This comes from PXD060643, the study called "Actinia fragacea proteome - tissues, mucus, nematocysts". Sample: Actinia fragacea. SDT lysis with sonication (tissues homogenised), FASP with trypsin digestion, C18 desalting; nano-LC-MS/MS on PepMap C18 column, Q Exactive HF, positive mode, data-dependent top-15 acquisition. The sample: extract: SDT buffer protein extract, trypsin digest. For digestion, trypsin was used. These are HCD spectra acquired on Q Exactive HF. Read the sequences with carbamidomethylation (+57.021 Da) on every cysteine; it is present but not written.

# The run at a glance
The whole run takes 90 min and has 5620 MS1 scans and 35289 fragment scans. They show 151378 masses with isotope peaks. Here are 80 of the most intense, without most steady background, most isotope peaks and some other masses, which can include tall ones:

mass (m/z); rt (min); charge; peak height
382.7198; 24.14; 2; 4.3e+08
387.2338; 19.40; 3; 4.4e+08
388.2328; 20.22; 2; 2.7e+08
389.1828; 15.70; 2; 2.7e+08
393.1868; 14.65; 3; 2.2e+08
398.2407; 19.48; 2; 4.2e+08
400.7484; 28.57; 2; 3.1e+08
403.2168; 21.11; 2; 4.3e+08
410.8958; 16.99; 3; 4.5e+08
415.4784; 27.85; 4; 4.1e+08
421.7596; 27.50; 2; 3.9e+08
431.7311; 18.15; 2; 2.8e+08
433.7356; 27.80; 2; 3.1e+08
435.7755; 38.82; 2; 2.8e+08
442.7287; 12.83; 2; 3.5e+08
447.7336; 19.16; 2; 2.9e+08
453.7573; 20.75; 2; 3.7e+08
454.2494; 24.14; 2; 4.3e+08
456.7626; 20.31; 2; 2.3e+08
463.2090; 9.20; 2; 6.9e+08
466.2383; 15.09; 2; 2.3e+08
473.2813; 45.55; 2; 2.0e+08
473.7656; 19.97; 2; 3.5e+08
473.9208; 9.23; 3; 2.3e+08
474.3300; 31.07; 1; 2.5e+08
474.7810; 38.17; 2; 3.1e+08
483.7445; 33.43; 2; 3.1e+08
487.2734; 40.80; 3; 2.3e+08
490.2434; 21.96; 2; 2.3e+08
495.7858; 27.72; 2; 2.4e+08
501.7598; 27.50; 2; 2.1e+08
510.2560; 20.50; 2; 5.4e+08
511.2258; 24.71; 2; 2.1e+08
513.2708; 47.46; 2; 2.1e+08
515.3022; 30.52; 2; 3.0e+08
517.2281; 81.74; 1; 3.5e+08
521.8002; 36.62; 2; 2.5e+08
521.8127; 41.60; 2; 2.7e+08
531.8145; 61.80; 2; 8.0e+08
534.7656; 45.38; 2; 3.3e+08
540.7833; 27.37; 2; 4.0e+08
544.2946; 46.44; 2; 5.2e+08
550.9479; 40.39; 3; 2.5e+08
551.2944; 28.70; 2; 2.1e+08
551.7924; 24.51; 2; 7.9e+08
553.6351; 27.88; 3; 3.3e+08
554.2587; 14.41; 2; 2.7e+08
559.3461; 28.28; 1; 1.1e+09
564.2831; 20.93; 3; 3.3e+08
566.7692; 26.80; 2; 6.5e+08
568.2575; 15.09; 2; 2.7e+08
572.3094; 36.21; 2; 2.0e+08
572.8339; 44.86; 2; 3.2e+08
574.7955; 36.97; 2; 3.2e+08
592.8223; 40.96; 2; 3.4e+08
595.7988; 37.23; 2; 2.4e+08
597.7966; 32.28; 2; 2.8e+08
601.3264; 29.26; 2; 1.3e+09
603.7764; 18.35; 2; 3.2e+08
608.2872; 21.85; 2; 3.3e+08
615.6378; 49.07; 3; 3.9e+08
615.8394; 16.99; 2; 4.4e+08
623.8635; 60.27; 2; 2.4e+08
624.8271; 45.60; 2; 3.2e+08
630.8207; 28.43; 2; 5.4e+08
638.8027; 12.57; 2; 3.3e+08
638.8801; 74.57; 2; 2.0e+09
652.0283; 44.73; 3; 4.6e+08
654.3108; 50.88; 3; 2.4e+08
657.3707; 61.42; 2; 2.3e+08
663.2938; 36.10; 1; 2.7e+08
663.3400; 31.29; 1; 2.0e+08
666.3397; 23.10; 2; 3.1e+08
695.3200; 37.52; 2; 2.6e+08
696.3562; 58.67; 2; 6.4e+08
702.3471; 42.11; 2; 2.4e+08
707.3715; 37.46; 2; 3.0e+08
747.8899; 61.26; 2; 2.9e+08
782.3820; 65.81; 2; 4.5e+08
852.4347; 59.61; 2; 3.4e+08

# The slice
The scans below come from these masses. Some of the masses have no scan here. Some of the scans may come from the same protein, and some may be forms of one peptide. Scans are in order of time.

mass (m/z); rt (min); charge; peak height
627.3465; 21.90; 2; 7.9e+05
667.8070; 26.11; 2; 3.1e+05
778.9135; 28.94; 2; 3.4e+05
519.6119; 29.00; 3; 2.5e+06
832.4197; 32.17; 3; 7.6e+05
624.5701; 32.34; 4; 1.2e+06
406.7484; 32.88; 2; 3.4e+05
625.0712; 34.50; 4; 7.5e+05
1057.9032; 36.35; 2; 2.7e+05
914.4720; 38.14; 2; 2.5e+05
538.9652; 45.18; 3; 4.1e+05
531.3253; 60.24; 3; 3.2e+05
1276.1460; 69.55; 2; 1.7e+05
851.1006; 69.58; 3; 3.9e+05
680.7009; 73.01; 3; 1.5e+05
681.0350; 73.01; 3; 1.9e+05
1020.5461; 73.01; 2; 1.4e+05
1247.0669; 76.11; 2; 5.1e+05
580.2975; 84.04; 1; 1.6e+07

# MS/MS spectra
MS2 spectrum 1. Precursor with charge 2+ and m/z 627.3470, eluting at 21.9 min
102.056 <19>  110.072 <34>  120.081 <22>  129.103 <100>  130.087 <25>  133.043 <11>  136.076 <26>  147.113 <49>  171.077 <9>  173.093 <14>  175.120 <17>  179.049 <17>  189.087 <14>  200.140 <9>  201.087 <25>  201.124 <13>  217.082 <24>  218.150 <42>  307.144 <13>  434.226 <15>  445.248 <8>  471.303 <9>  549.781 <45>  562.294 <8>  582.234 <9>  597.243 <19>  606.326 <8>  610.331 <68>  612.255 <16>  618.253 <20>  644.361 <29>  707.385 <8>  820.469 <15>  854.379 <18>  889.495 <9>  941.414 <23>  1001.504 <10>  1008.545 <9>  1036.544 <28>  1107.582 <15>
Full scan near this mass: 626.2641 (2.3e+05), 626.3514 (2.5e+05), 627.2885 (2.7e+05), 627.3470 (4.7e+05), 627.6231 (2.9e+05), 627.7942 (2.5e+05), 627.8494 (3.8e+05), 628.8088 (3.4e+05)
Ion assignments:
m/z 147.113: y1
m/z 218.150: y2
m/z 434.226: y4
m/z 644.361: y6
m/z 610.331: b5
m/z 707.385: b6
m/z 820.469: b7
m/z 1036.544: b9
m/z 1107.582: b10
m/z 129.103: y1-H2O
m/z 130.087: y1-NH3
m/z 200.140: y2-H2O
m/z 201.124: y2-NH3
m/z 889.495: b8-H2O
m/z 445.248: b8-H2O(2+)
m/z 1008.545: a9
m/z 102.056: Imm-E
Putative IDs:
1. RPQLDPISEAK [99%]
From: HBS1-like protein (LOC116292633, A0A6P8HLL4, Actinia tenebrosa)

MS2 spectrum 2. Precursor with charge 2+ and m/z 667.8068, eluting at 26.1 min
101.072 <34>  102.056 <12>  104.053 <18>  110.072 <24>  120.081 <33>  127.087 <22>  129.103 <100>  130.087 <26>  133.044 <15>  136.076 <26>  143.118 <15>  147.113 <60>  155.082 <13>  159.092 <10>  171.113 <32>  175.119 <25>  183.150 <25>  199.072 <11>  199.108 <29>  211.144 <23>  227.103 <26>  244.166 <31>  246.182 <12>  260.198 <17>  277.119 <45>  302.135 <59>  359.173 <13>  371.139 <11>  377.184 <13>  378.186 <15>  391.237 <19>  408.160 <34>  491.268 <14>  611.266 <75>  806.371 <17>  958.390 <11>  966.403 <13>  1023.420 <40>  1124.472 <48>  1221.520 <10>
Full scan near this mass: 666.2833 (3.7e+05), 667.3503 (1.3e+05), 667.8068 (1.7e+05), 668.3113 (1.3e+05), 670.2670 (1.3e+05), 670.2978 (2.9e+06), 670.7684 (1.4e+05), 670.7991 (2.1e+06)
Ion assignments:
m/z 147.113: y1
m/z 246.182: y2
m/z 491.268: y4
m/z 806.371: y7
m/z 966.403: y8
m/z 1023.420: y9
m/z 1124.472: y10
m/z 1221.520: y11
m/z 611.266: y11(2+)
m/z 211.144: b2
m/z 958.390: b9
m/z 129.103: y1-H2O
m/z 130.087: y1-NH3
m/z 183.150: a2
m/z 102.056: Imm-E
m/z 104.053: Imm-M
m/z 133.044: Imm-C(cam)
Putative IDs:
1. LPTGCGEQ[+0.9840]NMVK [80%]
2. LPTGCGEQN[+0.9840]MVK [15%]
The doubt is over which residue is modified.
From: C3 and PZP-like alpha-2-macroglobulin domain-containing protein 8 (LOC116306501, A0A6P8J4K2, Actinia tenebrosa)

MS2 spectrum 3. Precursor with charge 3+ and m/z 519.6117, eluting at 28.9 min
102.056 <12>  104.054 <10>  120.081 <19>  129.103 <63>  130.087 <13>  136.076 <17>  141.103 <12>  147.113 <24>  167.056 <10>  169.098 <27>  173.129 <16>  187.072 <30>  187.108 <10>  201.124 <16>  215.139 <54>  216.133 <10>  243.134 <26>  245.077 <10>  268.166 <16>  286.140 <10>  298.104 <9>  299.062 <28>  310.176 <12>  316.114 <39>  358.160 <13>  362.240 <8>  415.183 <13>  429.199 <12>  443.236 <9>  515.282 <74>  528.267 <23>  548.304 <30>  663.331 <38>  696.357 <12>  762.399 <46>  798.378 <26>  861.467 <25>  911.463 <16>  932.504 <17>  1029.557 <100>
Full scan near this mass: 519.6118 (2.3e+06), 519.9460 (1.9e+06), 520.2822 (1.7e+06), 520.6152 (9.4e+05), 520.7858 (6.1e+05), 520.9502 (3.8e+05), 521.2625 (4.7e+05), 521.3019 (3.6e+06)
Ion assignments:
m/z 147.113: y1
m/z 362.240: y3
m/z 548.304: y5
m/z 663.331: y6
m/z 762.399: y7
m/z 861.467: y8
m/z 932.504: y9
m/z 1029.557: y10
m/z 515.282: y10(2+)
m/z 243.134: b2
m/z 358.160: b3
m/z 429.199: b4
m/z 528.267: b5
m/z 696.357: b7
m/z 129.103: y1-H2O
m/z 130.087: y1-NH3
m/z 215.139: a2
m/z 141.103: int PA-CO
m/z 169.098: int PA
m/z 187.072: int DA
m/z 216.133: int SK
m/z 245.077: int ED
m/z 268.166: int AVP
m/z 286.140: int DAV
m/z 298.104: int EDA-H2O
m/z 316.114: int EDA
m/z 415.183: int EDAV
m/z 102.056: Imm-E
Putative IDs:
1. IEDAVPAVVDGESKK [99%]
From: Failed axon connections homolog (LOC116292858, A0A6P8HM51, Actinia tenebrosa)

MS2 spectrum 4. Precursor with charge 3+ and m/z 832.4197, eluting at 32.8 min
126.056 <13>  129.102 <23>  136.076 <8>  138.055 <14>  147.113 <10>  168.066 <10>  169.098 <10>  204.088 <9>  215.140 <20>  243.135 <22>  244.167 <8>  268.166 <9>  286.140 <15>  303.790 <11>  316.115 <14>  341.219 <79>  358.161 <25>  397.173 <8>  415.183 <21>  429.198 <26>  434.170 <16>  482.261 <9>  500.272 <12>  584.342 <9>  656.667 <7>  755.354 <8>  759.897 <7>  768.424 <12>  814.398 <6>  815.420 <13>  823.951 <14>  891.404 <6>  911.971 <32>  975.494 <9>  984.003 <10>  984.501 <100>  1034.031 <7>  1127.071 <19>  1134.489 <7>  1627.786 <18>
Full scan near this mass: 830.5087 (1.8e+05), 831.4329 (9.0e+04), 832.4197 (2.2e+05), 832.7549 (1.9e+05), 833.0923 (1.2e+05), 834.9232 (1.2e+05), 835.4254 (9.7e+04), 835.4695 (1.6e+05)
Against scan 3, the neutral mass is about 938.42 Da heavier. The peaks in common include that scan's b2, b3, b4 and y1. Moved by the same mass, divided by the ion's charge: scan 3's y10(2+) to 984.501 (y19(2+) here).
Ion assignments:
m/z 147.113: y1
m/z 244.167: y2
m/z 341.219: y3
m/z 584.342: y6
m/z 984.501: y19(2+)
m/z 1034.031: y20(2+)
m/z 1127.071: y22(2+)
m/z 243.135: b2
m/z 358.161: b3
m/z 429.198: b4
m/z 129.102: y1-H2O
m/z 975.494: y19-H2O(2+)
m/z 215.140: a2
m/z 169.098: int PA
m/z 268.166: int AVP
m/z 286.140: int DAV
m/z 316.115: int EDA
m/z 415.183: int EDAV
m/z 482.261: int PAVVD
Putative IDs:
1. IEDAVPAVVDGESKKEEN[+0.9840]GSVPPK [75%]
From: Failed axon connections homolog (LOC116292858, A0A6P8HM51, Actinia tenebrosa), if the peptide is right

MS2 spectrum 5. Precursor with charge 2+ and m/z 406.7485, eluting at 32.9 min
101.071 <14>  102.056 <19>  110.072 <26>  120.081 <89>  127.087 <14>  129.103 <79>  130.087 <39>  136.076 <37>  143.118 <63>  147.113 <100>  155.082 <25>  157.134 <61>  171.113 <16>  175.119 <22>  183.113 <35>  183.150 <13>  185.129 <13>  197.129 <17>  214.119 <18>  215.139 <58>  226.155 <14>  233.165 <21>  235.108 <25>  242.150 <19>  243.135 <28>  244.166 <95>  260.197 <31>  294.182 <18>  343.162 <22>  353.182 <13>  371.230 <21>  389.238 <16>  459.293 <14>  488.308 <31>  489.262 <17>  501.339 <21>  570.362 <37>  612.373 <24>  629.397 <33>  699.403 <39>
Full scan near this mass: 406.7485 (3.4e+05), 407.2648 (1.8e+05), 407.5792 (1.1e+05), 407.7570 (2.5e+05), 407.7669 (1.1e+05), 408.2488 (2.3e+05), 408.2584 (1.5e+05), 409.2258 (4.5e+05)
Ion assignments:
m/z 147.113: y1
m/z 244.166: y2
m/z 570.362: y5
m/z 699.403: y6
m/z 243.135: b2
m/z 129.103: y1-H2O
m/z 130.087: y1-NH3
m/z 226.155: y2-H2O
m/z 215.139: a2
m/z 343.162: int EVN
m/z 102.056: Imm-E
Putative IDs:
1. IEVNLPK [98%]
From: C3 and PZP-like alpha-2-macroglobulin domain-containing protein 8 (LOC116306501, A0A6P8J4K2, Actinia tenebrosa)

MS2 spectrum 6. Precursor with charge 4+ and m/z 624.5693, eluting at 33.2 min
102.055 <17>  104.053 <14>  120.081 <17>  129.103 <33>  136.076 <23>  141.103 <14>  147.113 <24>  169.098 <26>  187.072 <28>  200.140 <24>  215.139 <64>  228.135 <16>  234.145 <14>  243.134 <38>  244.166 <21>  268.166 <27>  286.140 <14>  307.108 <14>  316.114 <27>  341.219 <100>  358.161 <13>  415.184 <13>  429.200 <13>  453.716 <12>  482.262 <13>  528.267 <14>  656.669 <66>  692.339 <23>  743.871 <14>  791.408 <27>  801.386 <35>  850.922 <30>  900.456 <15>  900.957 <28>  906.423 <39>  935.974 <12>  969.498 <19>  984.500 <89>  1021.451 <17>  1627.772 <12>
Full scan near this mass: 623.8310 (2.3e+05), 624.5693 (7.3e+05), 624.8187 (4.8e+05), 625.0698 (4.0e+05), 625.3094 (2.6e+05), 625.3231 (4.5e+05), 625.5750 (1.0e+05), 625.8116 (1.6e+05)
Relative to scan 3, this peptide measures about 938.43 Da heavier. The peaks in common include scan 3's b2, b3, b4, b5 and y1. Shifted by that mass, divided by the ion's charge: that scan's y10(2+) to 984.500 (y19(2+) here).
Ion assignments:
m/z 147.113: y1
m/z 244.166: y2
m/z 341.219: y3
m/z 743.871: y14(2+)
m/z 801.386: y15(2+)
m/z 850.922: y16(2+)
m/z 900.456: y17(2+)
m/z 935.974: y18(2+)
m/z 984.500: y19(2+)
m/z 656.669: y19(3+)
m/z 243.134: b2
m/z 358.161: b3
m/z 429.200: b4
m/z 528.267: b5
m/z 129.103: y1-H2O
m/z 215.139: a2
m/z 141.103: int PA-CO
m/z 169.098: int PA
m/z 187.072: int DA
m/z 268.166: int AVP
m/z 286.140: int DAV
m/z 316.114: int EDA
m/z 415.184: int EDAV
m/z 482.262: int PAVVD
m/z 102.055: Imm-E
m/z 900.957: y17(2+) isotope
Putative IDs:
1. IEDAVPAVVDGESKKEEN[+0.9840]GSVPPK [80%]
From: Failed axon connections homolog (LOC116292858, A0A6P8HM51, Actinia tenebrosa), if the peptide is right

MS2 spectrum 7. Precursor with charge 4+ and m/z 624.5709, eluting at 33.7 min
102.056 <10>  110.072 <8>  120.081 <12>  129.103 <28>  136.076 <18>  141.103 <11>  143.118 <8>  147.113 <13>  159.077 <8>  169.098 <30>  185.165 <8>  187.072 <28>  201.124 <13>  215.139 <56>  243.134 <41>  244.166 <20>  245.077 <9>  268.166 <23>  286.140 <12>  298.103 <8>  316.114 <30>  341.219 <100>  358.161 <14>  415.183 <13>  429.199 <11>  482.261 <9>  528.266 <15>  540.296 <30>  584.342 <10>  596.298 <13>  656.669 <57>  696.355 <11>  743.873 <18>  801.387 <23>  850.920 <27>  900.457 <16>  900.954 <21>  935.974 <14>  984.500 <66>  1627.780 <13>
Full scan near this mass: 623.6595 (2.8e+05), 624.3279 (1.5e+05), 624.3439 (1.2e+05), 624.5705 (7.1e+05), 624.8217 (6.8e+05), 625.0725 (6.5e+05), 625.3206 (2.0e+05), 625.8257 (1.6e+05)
Compared with scan 3, the neutral mass is about 938.44 Da heavier. The peaks in common include that scan's b2, b3, b4, b5, b7 and y1. Shifted by that mass, divided by the ion's charge: scan 3's y10(2+) to 984.500 (y19(2+) here).
Ion assignments:
m/z 147.113: y1
m/z 244.166: y2
m/z 341.219: y3
m/z 584.342: y6
m/z 743.873: y14(2+)
m/z 801.387: y15(2+)
m/z 850.920: y16(2+)
m/z 900.457: y17(2+)
m/z 935.974: y18(2+)
m/z 984.500: y19(2+)
m/z 656.669: y19(3+)
m/z 596.298: y23(4+)
m/z 243.134: b2
m/z 358.161: b3
m/z 429.199: b4
m/z 528.266: b5
m/z 696.355: b7
m/z 129.103: y1-H2O
m/z 215.139: a2
m/z 141.103: int PA-CO
m/z 159.077: int DA-CO
m/z 169.098: int PA
m/z 187.072: int DA
m/z 245.077: int ED
m/z 268.166: int AVP
m/z 286.140: int DAV
m/z 298.103: int EDA-H2O
m/z 316.114: int EDA
m/z 415.183: int EDAV
m/z 482.261: int PAVVD
m/z 102.056: Imm-E
m/z 900.954: y17(2+) isotope
Putative IDs:
1. IEDAVPAVVDGESKKEEN[+0.9840]GSVPPK [90%]
From: Failed axon connections homolog (LOC116292858, A0A6P8HM51, Actinia tenebrosa)

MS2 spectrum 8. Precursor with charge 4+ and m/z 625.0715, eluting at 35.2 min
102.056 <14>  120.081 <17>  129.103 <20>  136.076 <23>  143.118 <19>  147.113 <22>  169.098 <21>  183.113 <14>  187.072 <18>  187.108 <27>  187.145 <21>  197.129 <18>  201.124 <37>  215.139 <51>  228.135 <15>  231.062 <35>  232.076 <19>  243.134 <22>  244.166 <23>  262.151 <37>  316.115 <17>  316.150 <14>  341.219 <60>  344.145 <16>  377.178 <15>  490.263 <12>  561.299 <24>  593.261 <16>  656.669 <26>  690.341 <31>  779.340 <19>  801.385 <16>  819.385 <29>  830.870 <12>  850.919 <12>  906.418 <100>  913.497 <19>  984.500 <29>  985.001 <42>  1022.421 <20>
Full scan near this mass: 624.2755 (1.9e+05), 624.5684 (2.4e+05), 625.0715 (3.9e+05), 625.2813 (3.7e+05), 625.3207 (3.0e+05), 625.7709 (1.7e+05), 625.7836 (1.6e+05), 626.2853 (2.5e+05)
Ion assignments:
m/z 147.113: y1
m/z 244.166: y2
m/z 341.219: y3
m/z 801.385: y15(2+)
m/z 850.919: y16(2+)
m/z 984.500: y19(2+)
m/z 656.669: y19(3+)
m/z 243.134: b2
m/z 129.103: y1-H2O
m/z 215.139: a2
m/z 316.115: int EDA
m/z 102.056: Imm-E
m/z 985.001: y19(2+) isotope
Putative IDs:
1. IEDAVPAVVDGESKKEEN[+0.9840]GSVPPK picked at isotope +2 [75%]
From: Failed axon connections homolog (LOC116292858, A0A6P8HM51, Actinia tenebrosa), if the peptide is right

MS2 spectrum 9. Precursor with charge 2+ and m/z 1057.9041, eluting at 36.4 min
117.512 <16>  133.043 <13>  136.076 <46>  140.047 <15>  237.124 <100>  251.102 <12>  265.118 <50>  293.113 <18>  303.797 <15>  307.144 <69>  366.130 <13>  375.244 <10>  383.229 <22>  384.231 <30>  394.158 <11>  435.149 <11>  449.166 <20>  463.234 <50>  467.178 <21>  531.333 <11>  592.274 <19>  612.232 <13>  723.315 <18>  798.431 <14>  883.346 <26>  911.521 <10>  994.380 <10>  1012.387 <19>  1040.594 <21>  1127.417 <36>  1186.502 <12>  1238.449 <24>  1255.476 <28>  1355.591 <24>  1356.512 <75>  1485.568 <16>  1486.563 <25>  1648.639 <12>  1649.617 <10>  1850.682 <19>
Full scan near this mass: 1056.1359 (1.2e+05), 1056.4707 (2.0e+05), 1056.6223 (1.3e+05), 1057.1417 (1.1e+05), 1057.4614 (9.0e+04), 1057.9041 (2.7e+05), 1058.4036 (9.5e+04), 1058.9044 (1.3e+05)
Ion assignments:
m/z 307.144: y2
m/z 463.234: y4
m/z 592.274: y5
m/z 723.315: y6
m/z 883.346: y7
m/z 1012.387: y8
m/z 1127.417: y9
m/z 1255.476: y10
m/z 1356.512: y11
m/z 1485.568: y12
m/z 1648.639: y13
m/z 1850.682: y15
m/z 265.118: b2
m/z 467.178: b4
m/z 994.380: y8-H2O
m/z 1238.449: y10-NH3
m/z 449.166: b4-H2O
m/z 612.232: b5-H2O
m/z 237.124: a2
m/z 251.102: int YS
m/z 293.113: int YE
m/z 366.130: int YSD
m/z 394.158: int YET
m/z 133.043: Imm-C(cam)
m/z 136.076: Imm-Y
m/z 1486.563: y12 isotope
Putative IDs:
1. TYSDYETQDECMEGVCK [99%]
From: Enhancer of rudimentary homolog (LOC116308959, A0A6P8J6D1, Actinia tenebrosa)

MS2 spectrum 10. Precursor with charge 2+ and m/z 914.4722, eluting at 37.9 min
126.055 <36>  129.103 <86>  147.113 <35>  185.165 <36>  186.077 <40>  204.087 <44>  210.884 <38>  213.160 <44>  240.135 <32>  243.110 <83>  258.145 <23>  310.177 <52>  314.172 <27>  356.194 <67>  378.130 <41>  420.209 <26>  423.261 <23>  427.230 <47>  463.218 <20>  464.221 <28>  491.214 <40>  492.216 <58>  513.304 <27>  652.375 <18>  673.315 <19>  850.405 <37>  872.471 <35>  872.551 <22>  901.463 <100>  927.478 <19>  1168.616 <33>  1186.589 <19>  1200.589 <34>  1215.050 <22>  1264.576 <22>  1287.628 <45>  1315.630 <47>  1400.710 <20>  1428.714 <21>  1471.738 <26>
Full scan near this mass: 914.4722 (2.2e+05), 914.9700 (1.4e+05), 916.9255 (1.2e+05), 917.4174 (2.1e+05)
Ion assignments:
m/z 147.113: y1
m/z 420.209: y4
m/z 901.463: y9
m/z 1186.589: y12
m/z 1315.630: y13
m/z 1428.714: y14
m/z 513.304: b5
m/z 927.478: b9
m/z 129.103: y1-H2O
Putative IDs:
1. AAEKIEDAVPAVVDGESK [90%]
From: Failed axon connections homolog (LOC116292858, A0A6P8HM51, Actinia tenebrosa)

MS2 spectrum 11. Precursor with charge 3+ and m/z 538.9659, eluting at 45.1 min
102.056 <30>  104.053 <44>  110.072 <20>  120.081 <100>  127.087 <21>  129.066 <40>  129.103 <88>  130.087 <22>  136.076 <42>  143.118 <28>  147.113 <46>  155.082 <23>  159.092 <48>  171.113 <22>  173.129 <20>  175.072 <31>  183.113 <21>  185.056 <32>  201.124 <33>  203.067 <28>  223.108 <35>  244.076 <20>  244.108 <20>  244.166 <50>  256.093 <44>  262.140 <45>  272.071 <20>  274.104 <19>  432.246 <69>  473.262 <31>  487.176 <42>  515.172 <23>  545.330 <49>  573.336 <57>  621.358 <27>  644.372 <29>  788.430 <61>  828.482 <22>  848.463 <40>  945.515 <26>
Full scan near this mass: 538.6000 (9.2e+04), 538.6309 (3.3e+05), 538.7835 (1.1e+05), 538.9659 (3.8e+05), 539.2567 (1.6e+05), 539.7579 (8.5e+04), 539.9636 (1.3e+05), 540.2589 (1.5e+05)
Ion assignments:
m/z 147.113: y1
m/z 244.166: y2
m/z 621.358: y11(2+)
m/z 203.067: b2
m/z 274.104: b3
m/z 129.103: y1-H2O
m/z 130.087: y1-NH3
m/z 185.056: b2-H2O
m/z 256.093: b3-H2O
m/z 175.072: a2
m/z 102.056: Imm-E
Putative IDs:
1. DSAVVSDKIEVNLPK picked at isotope +1 [90%]
From: C3 and PZP-like alpha-2-macroglobulin domain-containing protein 8 (LOC116306501, A0A6P8J4K2, Actinia tenebrosa)

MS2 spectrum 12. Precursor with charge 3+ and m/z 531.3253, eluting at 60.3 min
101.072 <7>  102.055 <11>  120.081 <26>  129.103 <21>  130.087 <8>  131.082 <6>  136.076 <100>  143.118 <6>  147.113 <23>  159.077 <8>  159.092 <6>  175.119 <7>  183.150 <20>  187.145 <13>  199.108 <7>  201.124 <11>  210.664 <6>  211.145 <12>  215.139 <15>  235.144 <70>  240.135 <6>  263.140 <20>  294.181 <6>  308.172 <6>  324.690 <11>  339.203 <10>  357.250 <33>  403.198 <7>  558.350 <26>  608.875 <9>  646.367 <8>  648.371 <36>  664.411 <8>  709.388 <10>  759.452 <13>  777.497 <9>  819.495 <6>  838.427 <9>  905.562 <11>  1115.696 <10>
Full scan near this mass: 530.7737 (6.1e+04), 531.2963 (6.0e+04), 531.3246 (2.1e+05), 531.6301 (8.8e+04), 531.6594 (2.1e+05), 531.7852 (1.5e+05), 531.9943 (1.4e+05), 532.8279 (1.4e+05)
Ion assignments:
m/z 147.113: y1
m/z 357.250: y3
m/z 664.411: y6
m/z 777.497: y7
m/z 905.562: y8
m/z 1115.696: y10
m/z 558.350: y10(2+)
m/z 608.875: y11(2+)
m/z 263.140: b2
m/z 129.103: y1-H2O
m/z 130.087: y1-NH3
m/z 235.144: a2
m/z 183.150: int PL-CO
m/z 187.145: int LT-CO
m/z 199.108: int TP
m/z 211.145: int PL
m/z 215.139: int LT
m/z 308.172: int LGH
m/z 339.203: int PLQ
m/z 646.367: int PLQLGH
m/z 101.072: Imm-Q
m/z 136.076: Imm-Y
Putative IDs:
1. YVLTPLQLGHIPLK [99%]
From: C3 and PZP-like alpha-2-macroglobulin domain-containing protein 8 (LOC116306501, A0A6P8J4K2, Actinia tenebrosa)

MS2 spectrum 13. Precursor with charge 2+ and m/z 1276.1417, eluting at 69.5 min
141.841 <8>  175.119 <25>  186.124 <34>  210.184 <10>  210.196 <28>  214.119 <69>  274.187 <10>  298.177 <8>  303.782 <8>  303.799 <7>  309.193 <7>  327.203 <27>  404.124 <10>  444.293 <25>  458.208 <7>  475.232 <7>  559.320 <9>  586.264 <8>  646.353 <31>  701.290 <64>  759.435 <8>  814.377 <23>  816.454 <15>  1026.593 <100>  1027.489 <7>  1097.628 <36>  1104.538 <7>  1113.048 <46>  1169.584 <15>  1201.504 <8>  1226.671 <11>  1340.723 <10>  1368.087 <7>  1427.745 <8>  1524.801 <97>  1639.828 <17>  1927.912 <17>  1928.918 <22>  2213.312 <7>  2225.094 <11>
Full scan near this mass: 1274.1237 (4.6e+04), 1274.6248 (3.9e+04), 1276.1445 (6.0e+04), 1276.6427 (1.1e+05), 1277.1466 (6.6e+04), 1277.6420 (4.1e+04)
Ion assignments:
m/z 175.119: y1
m/z 274.187: y2
m/z 444.293: y4
m/z 559.320: y5
m/z 646.353: y6
m/z 759.435: y7
m/z 816.454: y8
m/z 1026.593: y10
m/z 1097.628: y11
m/z 1226.671: y12
m/z 1340.723: y13
m/z 1427.745: y14
m/z 1524.801: y15
m/z 1639.828: y16
m/z 1927.912: y18
m/z 2225.094: y21
m/z 1113.048: y21(2+)
m/z 1169.584: y22(2+)
m/z 214.119: b2
m/z 327.203: b3
m/z 1027.489: b9
m/z 1104.538: y21-NH3(2+)
m/z 309.193: b3-H2O
m/z 186.124: a2
m/z 298.177: int LPS
m/z 404.124: int CQD
m/z 458.208: int PSLC
m/z 586.264: int PSLCQ
m/z 701.290: int PSLCQD
m/z 1928.918: y18 isotope
Putative IDs:
1. NVLPSLCQDPSNEAPLGISDAVVR [99%]
From: C3 and PZP-like alpha-2-macroglobulin domain-containing protein 8 (LOC116306501, A0A6P8J4K2, Actinia tenebrosa)

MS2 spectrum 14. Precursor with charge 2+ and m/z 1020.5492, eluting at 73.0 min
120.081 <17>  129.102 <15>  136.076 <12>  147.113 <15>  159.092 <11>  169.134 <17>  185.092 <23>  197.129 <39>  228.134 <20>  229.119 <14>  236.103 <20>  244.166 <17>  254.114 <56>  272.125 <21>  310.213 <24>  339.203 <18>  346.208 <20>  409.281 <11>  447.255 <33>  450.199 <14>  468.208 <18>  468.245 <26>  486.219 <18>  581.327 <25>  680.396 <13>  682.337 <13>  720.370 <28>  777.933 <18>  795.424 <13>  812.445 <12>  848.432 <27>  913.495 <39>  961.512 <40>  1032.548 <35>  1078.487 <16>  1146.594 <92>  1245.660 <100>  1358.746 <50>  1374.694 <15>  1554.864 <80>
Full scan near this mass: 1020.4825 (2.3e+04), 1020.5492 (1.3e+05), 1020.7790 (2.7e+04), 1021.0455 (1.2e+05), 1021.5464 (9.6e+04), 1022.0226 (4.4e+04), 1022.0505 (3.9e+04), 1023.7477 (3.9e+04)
Ion assignments:
m/z 147.113: y1
m/z 346.208: y3
m/z 447.255: y4
m/z 720.370: y6
m/z 848.432: y7
m/z 961.512: y8
m/z 1032.548: y9
m/z 1146.594: y10
m/z 1245.660: y11
m/z 1358.746: y12
m/z 1554.864: y14
m/z 777.933: y14(2+)
m/z 913.495: y17(2+)
m/z 486.219: b5
m/z 682.337: b7
m/z 795.424: b8
m/z 129.102: y1-H2O
m/z 812.445: y15-H2O(2+)
m/z 468.208: b5-H2O
m/z 169.134: int PV-CO
m/z 185.092: int PS
m/z 197.129: int PV
m/z 254.114: int PSS-H2O
m/z 272.125: int PSS
m/z 310.213: int PVI
m/z 409.281: int PVIV
m/z 468.245: int PSSPV
m/z 581.327: int PSSPVI
Putative IDs:
1. VDPSSPVIVNALQCITAQK [99%]
From: C3 and PZP-like alpha-2-macroglobulin domain-containing protein 8 (LOC116306501, A0A6P8J4K2, Actinia tenebrosa)

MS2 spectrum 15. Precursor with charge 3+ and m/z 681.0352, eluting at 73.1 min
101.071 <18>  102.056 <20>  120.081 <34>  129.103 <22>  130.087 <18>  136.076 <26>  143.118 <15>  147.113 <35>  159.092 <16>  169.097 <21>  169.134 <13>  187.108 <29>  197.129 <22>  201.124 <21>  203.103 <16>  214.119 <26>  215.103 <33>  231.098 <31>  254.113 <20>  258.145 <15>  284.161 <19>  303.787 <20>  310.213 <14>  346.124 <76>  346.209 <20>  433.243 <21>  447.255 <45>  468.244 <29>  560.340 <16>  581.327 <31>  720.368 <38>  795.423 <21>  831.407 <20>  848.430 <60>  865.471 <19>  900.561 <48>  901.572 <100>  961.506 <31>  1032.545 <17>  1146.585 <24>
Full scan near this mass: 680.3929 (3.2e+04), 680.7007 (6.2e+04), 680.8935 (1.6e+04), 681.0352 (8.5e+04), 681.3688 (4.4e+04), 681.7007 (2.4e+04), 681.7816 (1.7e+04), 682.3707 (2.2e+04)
Ion assignments:
m/z 147.113: y1
m/z 346.209: y3
m/z 447.255: y4
m/z 560.340: y5
m/z 720.368: y6
m/z 848.430: y7
m/z 961.506: y8
m/z 1032.545: y9
m/z 1146.585: y10
m/z 215.103: b2
m/z 795.423: b8
m/z 129.103: y1-H2O
m/z 130.087: y1-NH3
m/z 258.145: y2-NH3
m/z 831.407: y7-NH3
m/z 187.108: a2
m/z 284.161: a3
m/z 310.213: int PVI
m/z 468.244: int PSSPV
m/z 581.327: int PSSPVI
m/z 101.071: Imm-Q
Putative IDs:
1. VDPSSPVIVNALQCITAQK picked at isotope +1 [99%]
From: C3 and PZP-like alpha-2-macroglobulin domain-containing protein 8 (LOC116306501, A0A6P8J4K2, Actinia tenebrosa)

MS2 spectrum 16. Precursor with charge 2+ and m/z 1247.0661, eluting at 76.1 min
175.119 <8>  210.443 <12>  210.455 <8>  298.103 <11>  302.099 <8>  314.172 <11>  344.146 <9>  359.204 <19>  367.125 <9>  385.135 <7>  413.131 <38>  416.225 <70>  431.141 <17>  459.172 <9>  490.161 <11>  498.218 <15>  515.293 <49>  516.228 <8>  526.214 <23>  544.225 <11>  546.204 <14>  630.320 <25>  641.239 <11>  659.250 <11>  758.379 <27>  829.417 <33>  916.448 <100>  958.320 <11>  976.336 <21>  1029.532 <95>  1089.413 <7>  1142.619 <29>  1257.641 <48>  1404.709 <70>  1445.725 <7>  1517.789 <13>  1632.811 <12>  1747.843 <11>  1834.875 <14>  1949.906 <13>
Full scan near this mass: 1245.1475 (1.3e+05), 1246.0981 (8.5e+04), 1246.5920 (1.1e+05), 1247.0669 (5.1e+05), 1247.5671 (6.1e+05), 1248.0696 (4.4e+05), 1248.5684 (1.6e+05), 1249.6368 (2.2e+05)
Ion assignments:
m/z 175.119: y1
m/z 359.204: y3
m/z 416.225: y4
m/z 515.293: y5
m/z 630.320: y6
m/z 758.379: y7
m/z 829.417: y8
m/z 916.448: y9
m/z 1029.532: y10
m/z 1142.619: y11
m/z 1257.641: y12
m/z 1404.709: y13
m/z 1517.789: y14
m/z 1632.811: y15
m/z 1747.843: y16
m/z 1834.875: y17
m/z 1949.906: y18
m/z 431.141: b4
m/z 544.225: b5
m/z 659.250: b6
m/z 976.336: b9
m/z 1089.413: b10
m/z 298.103: b3-H2O
m/z 413.131: b4-H2O
m/z 526.214: b5-H2O
m/z 641.239: b6-H2O
m/z 958.320: b9-H2O
m/z 516.228: a5
m/z 302.099: int ADD
m/z 344.146: int DDL
m/z 459.172: int DDLD
Putative IDs:
1. EADDLDSDDIFDILSAQDVGPSR [99%]
From: C3 and PZP-like alpha-2-macroglobulin domain-containing protein 8 (LOC116306501, A0A6P8J4K2, Actinia tenebrosa)

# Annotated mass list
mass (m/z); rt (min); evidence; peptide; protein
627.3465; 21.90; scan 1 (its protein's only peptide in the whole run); RPQLDPISEAK; HBS1-like protein (A0A6P8HLL4) (rests on one peptide)
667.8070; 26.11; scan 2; LPTGCGEQ[+0.9840]NMVK (site uncertain); C3 and PZP-like alpha-2-macroglobulin domain-containing protein 8 (A0A6P8J4K2)
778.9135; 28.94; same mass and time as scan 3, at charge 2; IEDAVPAVVDGESKK; Failed axon connections homolog (A0A6P8HM51)
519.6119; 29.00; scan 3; IEDAVPAVVDGESKK; Failed axon connections homolog (A0A6P8HM51)
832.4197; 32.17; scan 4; IEDAVPAVVDGESKKEEN[+0.9840]GSVPPK (uncertain); Failed axon connections homolog (A0A6P8HM51), if the peptide is right
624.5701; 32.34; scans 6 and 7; IEDAVPAVVDGESKKEEN[+0.9840]GSVPPK; Failed axon connections homolog (A0A6P8HM51)
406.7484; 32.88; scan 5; IEVNLPK; C3 and PZP-like alpha-2-macroglobulin domain-containing protein 8 (A0A6P8J4K2)
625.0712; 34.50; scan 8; IEDAVPAVVDGESKKEEN[+0.9840]GSVPPK picked at isotope +2 (uncertain); Failed axon connections homolog (A0A6P8HM51), if the peptide is right
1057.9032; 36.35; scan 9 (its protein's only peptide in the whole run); TYSDYETQDECMEGVCK; Enhancer of rudimentary homolog (A0A6P8J6D1) (rests on one peptide)
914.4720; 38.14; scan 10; AAEKIEDAVPAVVDGESK; Failed axon connections homolog (A0A6P8HM51)
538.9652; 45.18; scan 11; DSAVVSDKIEVNLPK picked at isotope +1; C3 and PZP-like alpha-2-macroglobulin domain-containing protein 8 (A0A6P8J4K2)
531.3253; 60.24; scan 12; YVLTPLQLGHIPLK; C3 and PZP-like alpha-2-macroglobulin domain-containing protein 8 (A0A6P8J4K2)
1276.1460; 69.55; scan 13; NVLPSLCQDPSNEAPLGISDAVVR; C3 and PZP-like alpha-2-macroglobulin domain-containing protein 8 (A0A6P8J4K2)
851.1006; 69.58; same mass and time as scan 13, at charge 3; NVLPSLCQDPSNEAPLGISDAVVR; C3 and PZP-like alpha-2-macroglobulin domain-containing protein 8 (A0A6P8J4K2)
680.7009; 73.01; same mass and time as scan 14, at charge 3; VDPSSPVIVNALQCITAQK; C3 and PZP-like alpha-2-macroglobulin domain-containing protein 8 (A0A6P8J4K2)
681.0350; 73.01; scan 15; VDPSSPVIVNALQCITAQK picked at isotope +1; C3 and PZP-like alpha-2-macroglobulin domain-containing protein 8 (A0A6P8J4K2)
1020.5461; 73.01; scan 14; VDPSSPVIVNALQCITAQK; C3 and PZP-like alpha-2-macroglobulin domain-containing protein 8 (A0A6P8J4K2)
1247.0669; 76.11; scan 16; EADDLDSDDIFDILSAQDVGPSR; C3 and PZP-like alpha-2-macroglobulin domain-containing protein 8 (A0A6P8J4K2)
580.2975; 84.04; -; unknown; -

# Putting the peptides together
- Scans 2, 5, 11, 12, 13, 14, 15 and 16: 7 peptides of C3 and PZP-like alpha-2-macroglobulin domain-containing protein 8 (LOC116306501, A0A6P8J4K2, Actinia tenebrosa). These scans cover residues 681-703, 948-961, 966-989, 1012-1026, 1057-1068 and 1201-1219 of its 1703 residues.
- Scans 3, 7 and 10: 3 peptides of Failed axon connections homolog (LOC116292858, A0A6P8HM51, Actinia tenebrosa). These scans cover residues 38-65 of its 402 residues. Scans 4, 6 and 8 may belong here too.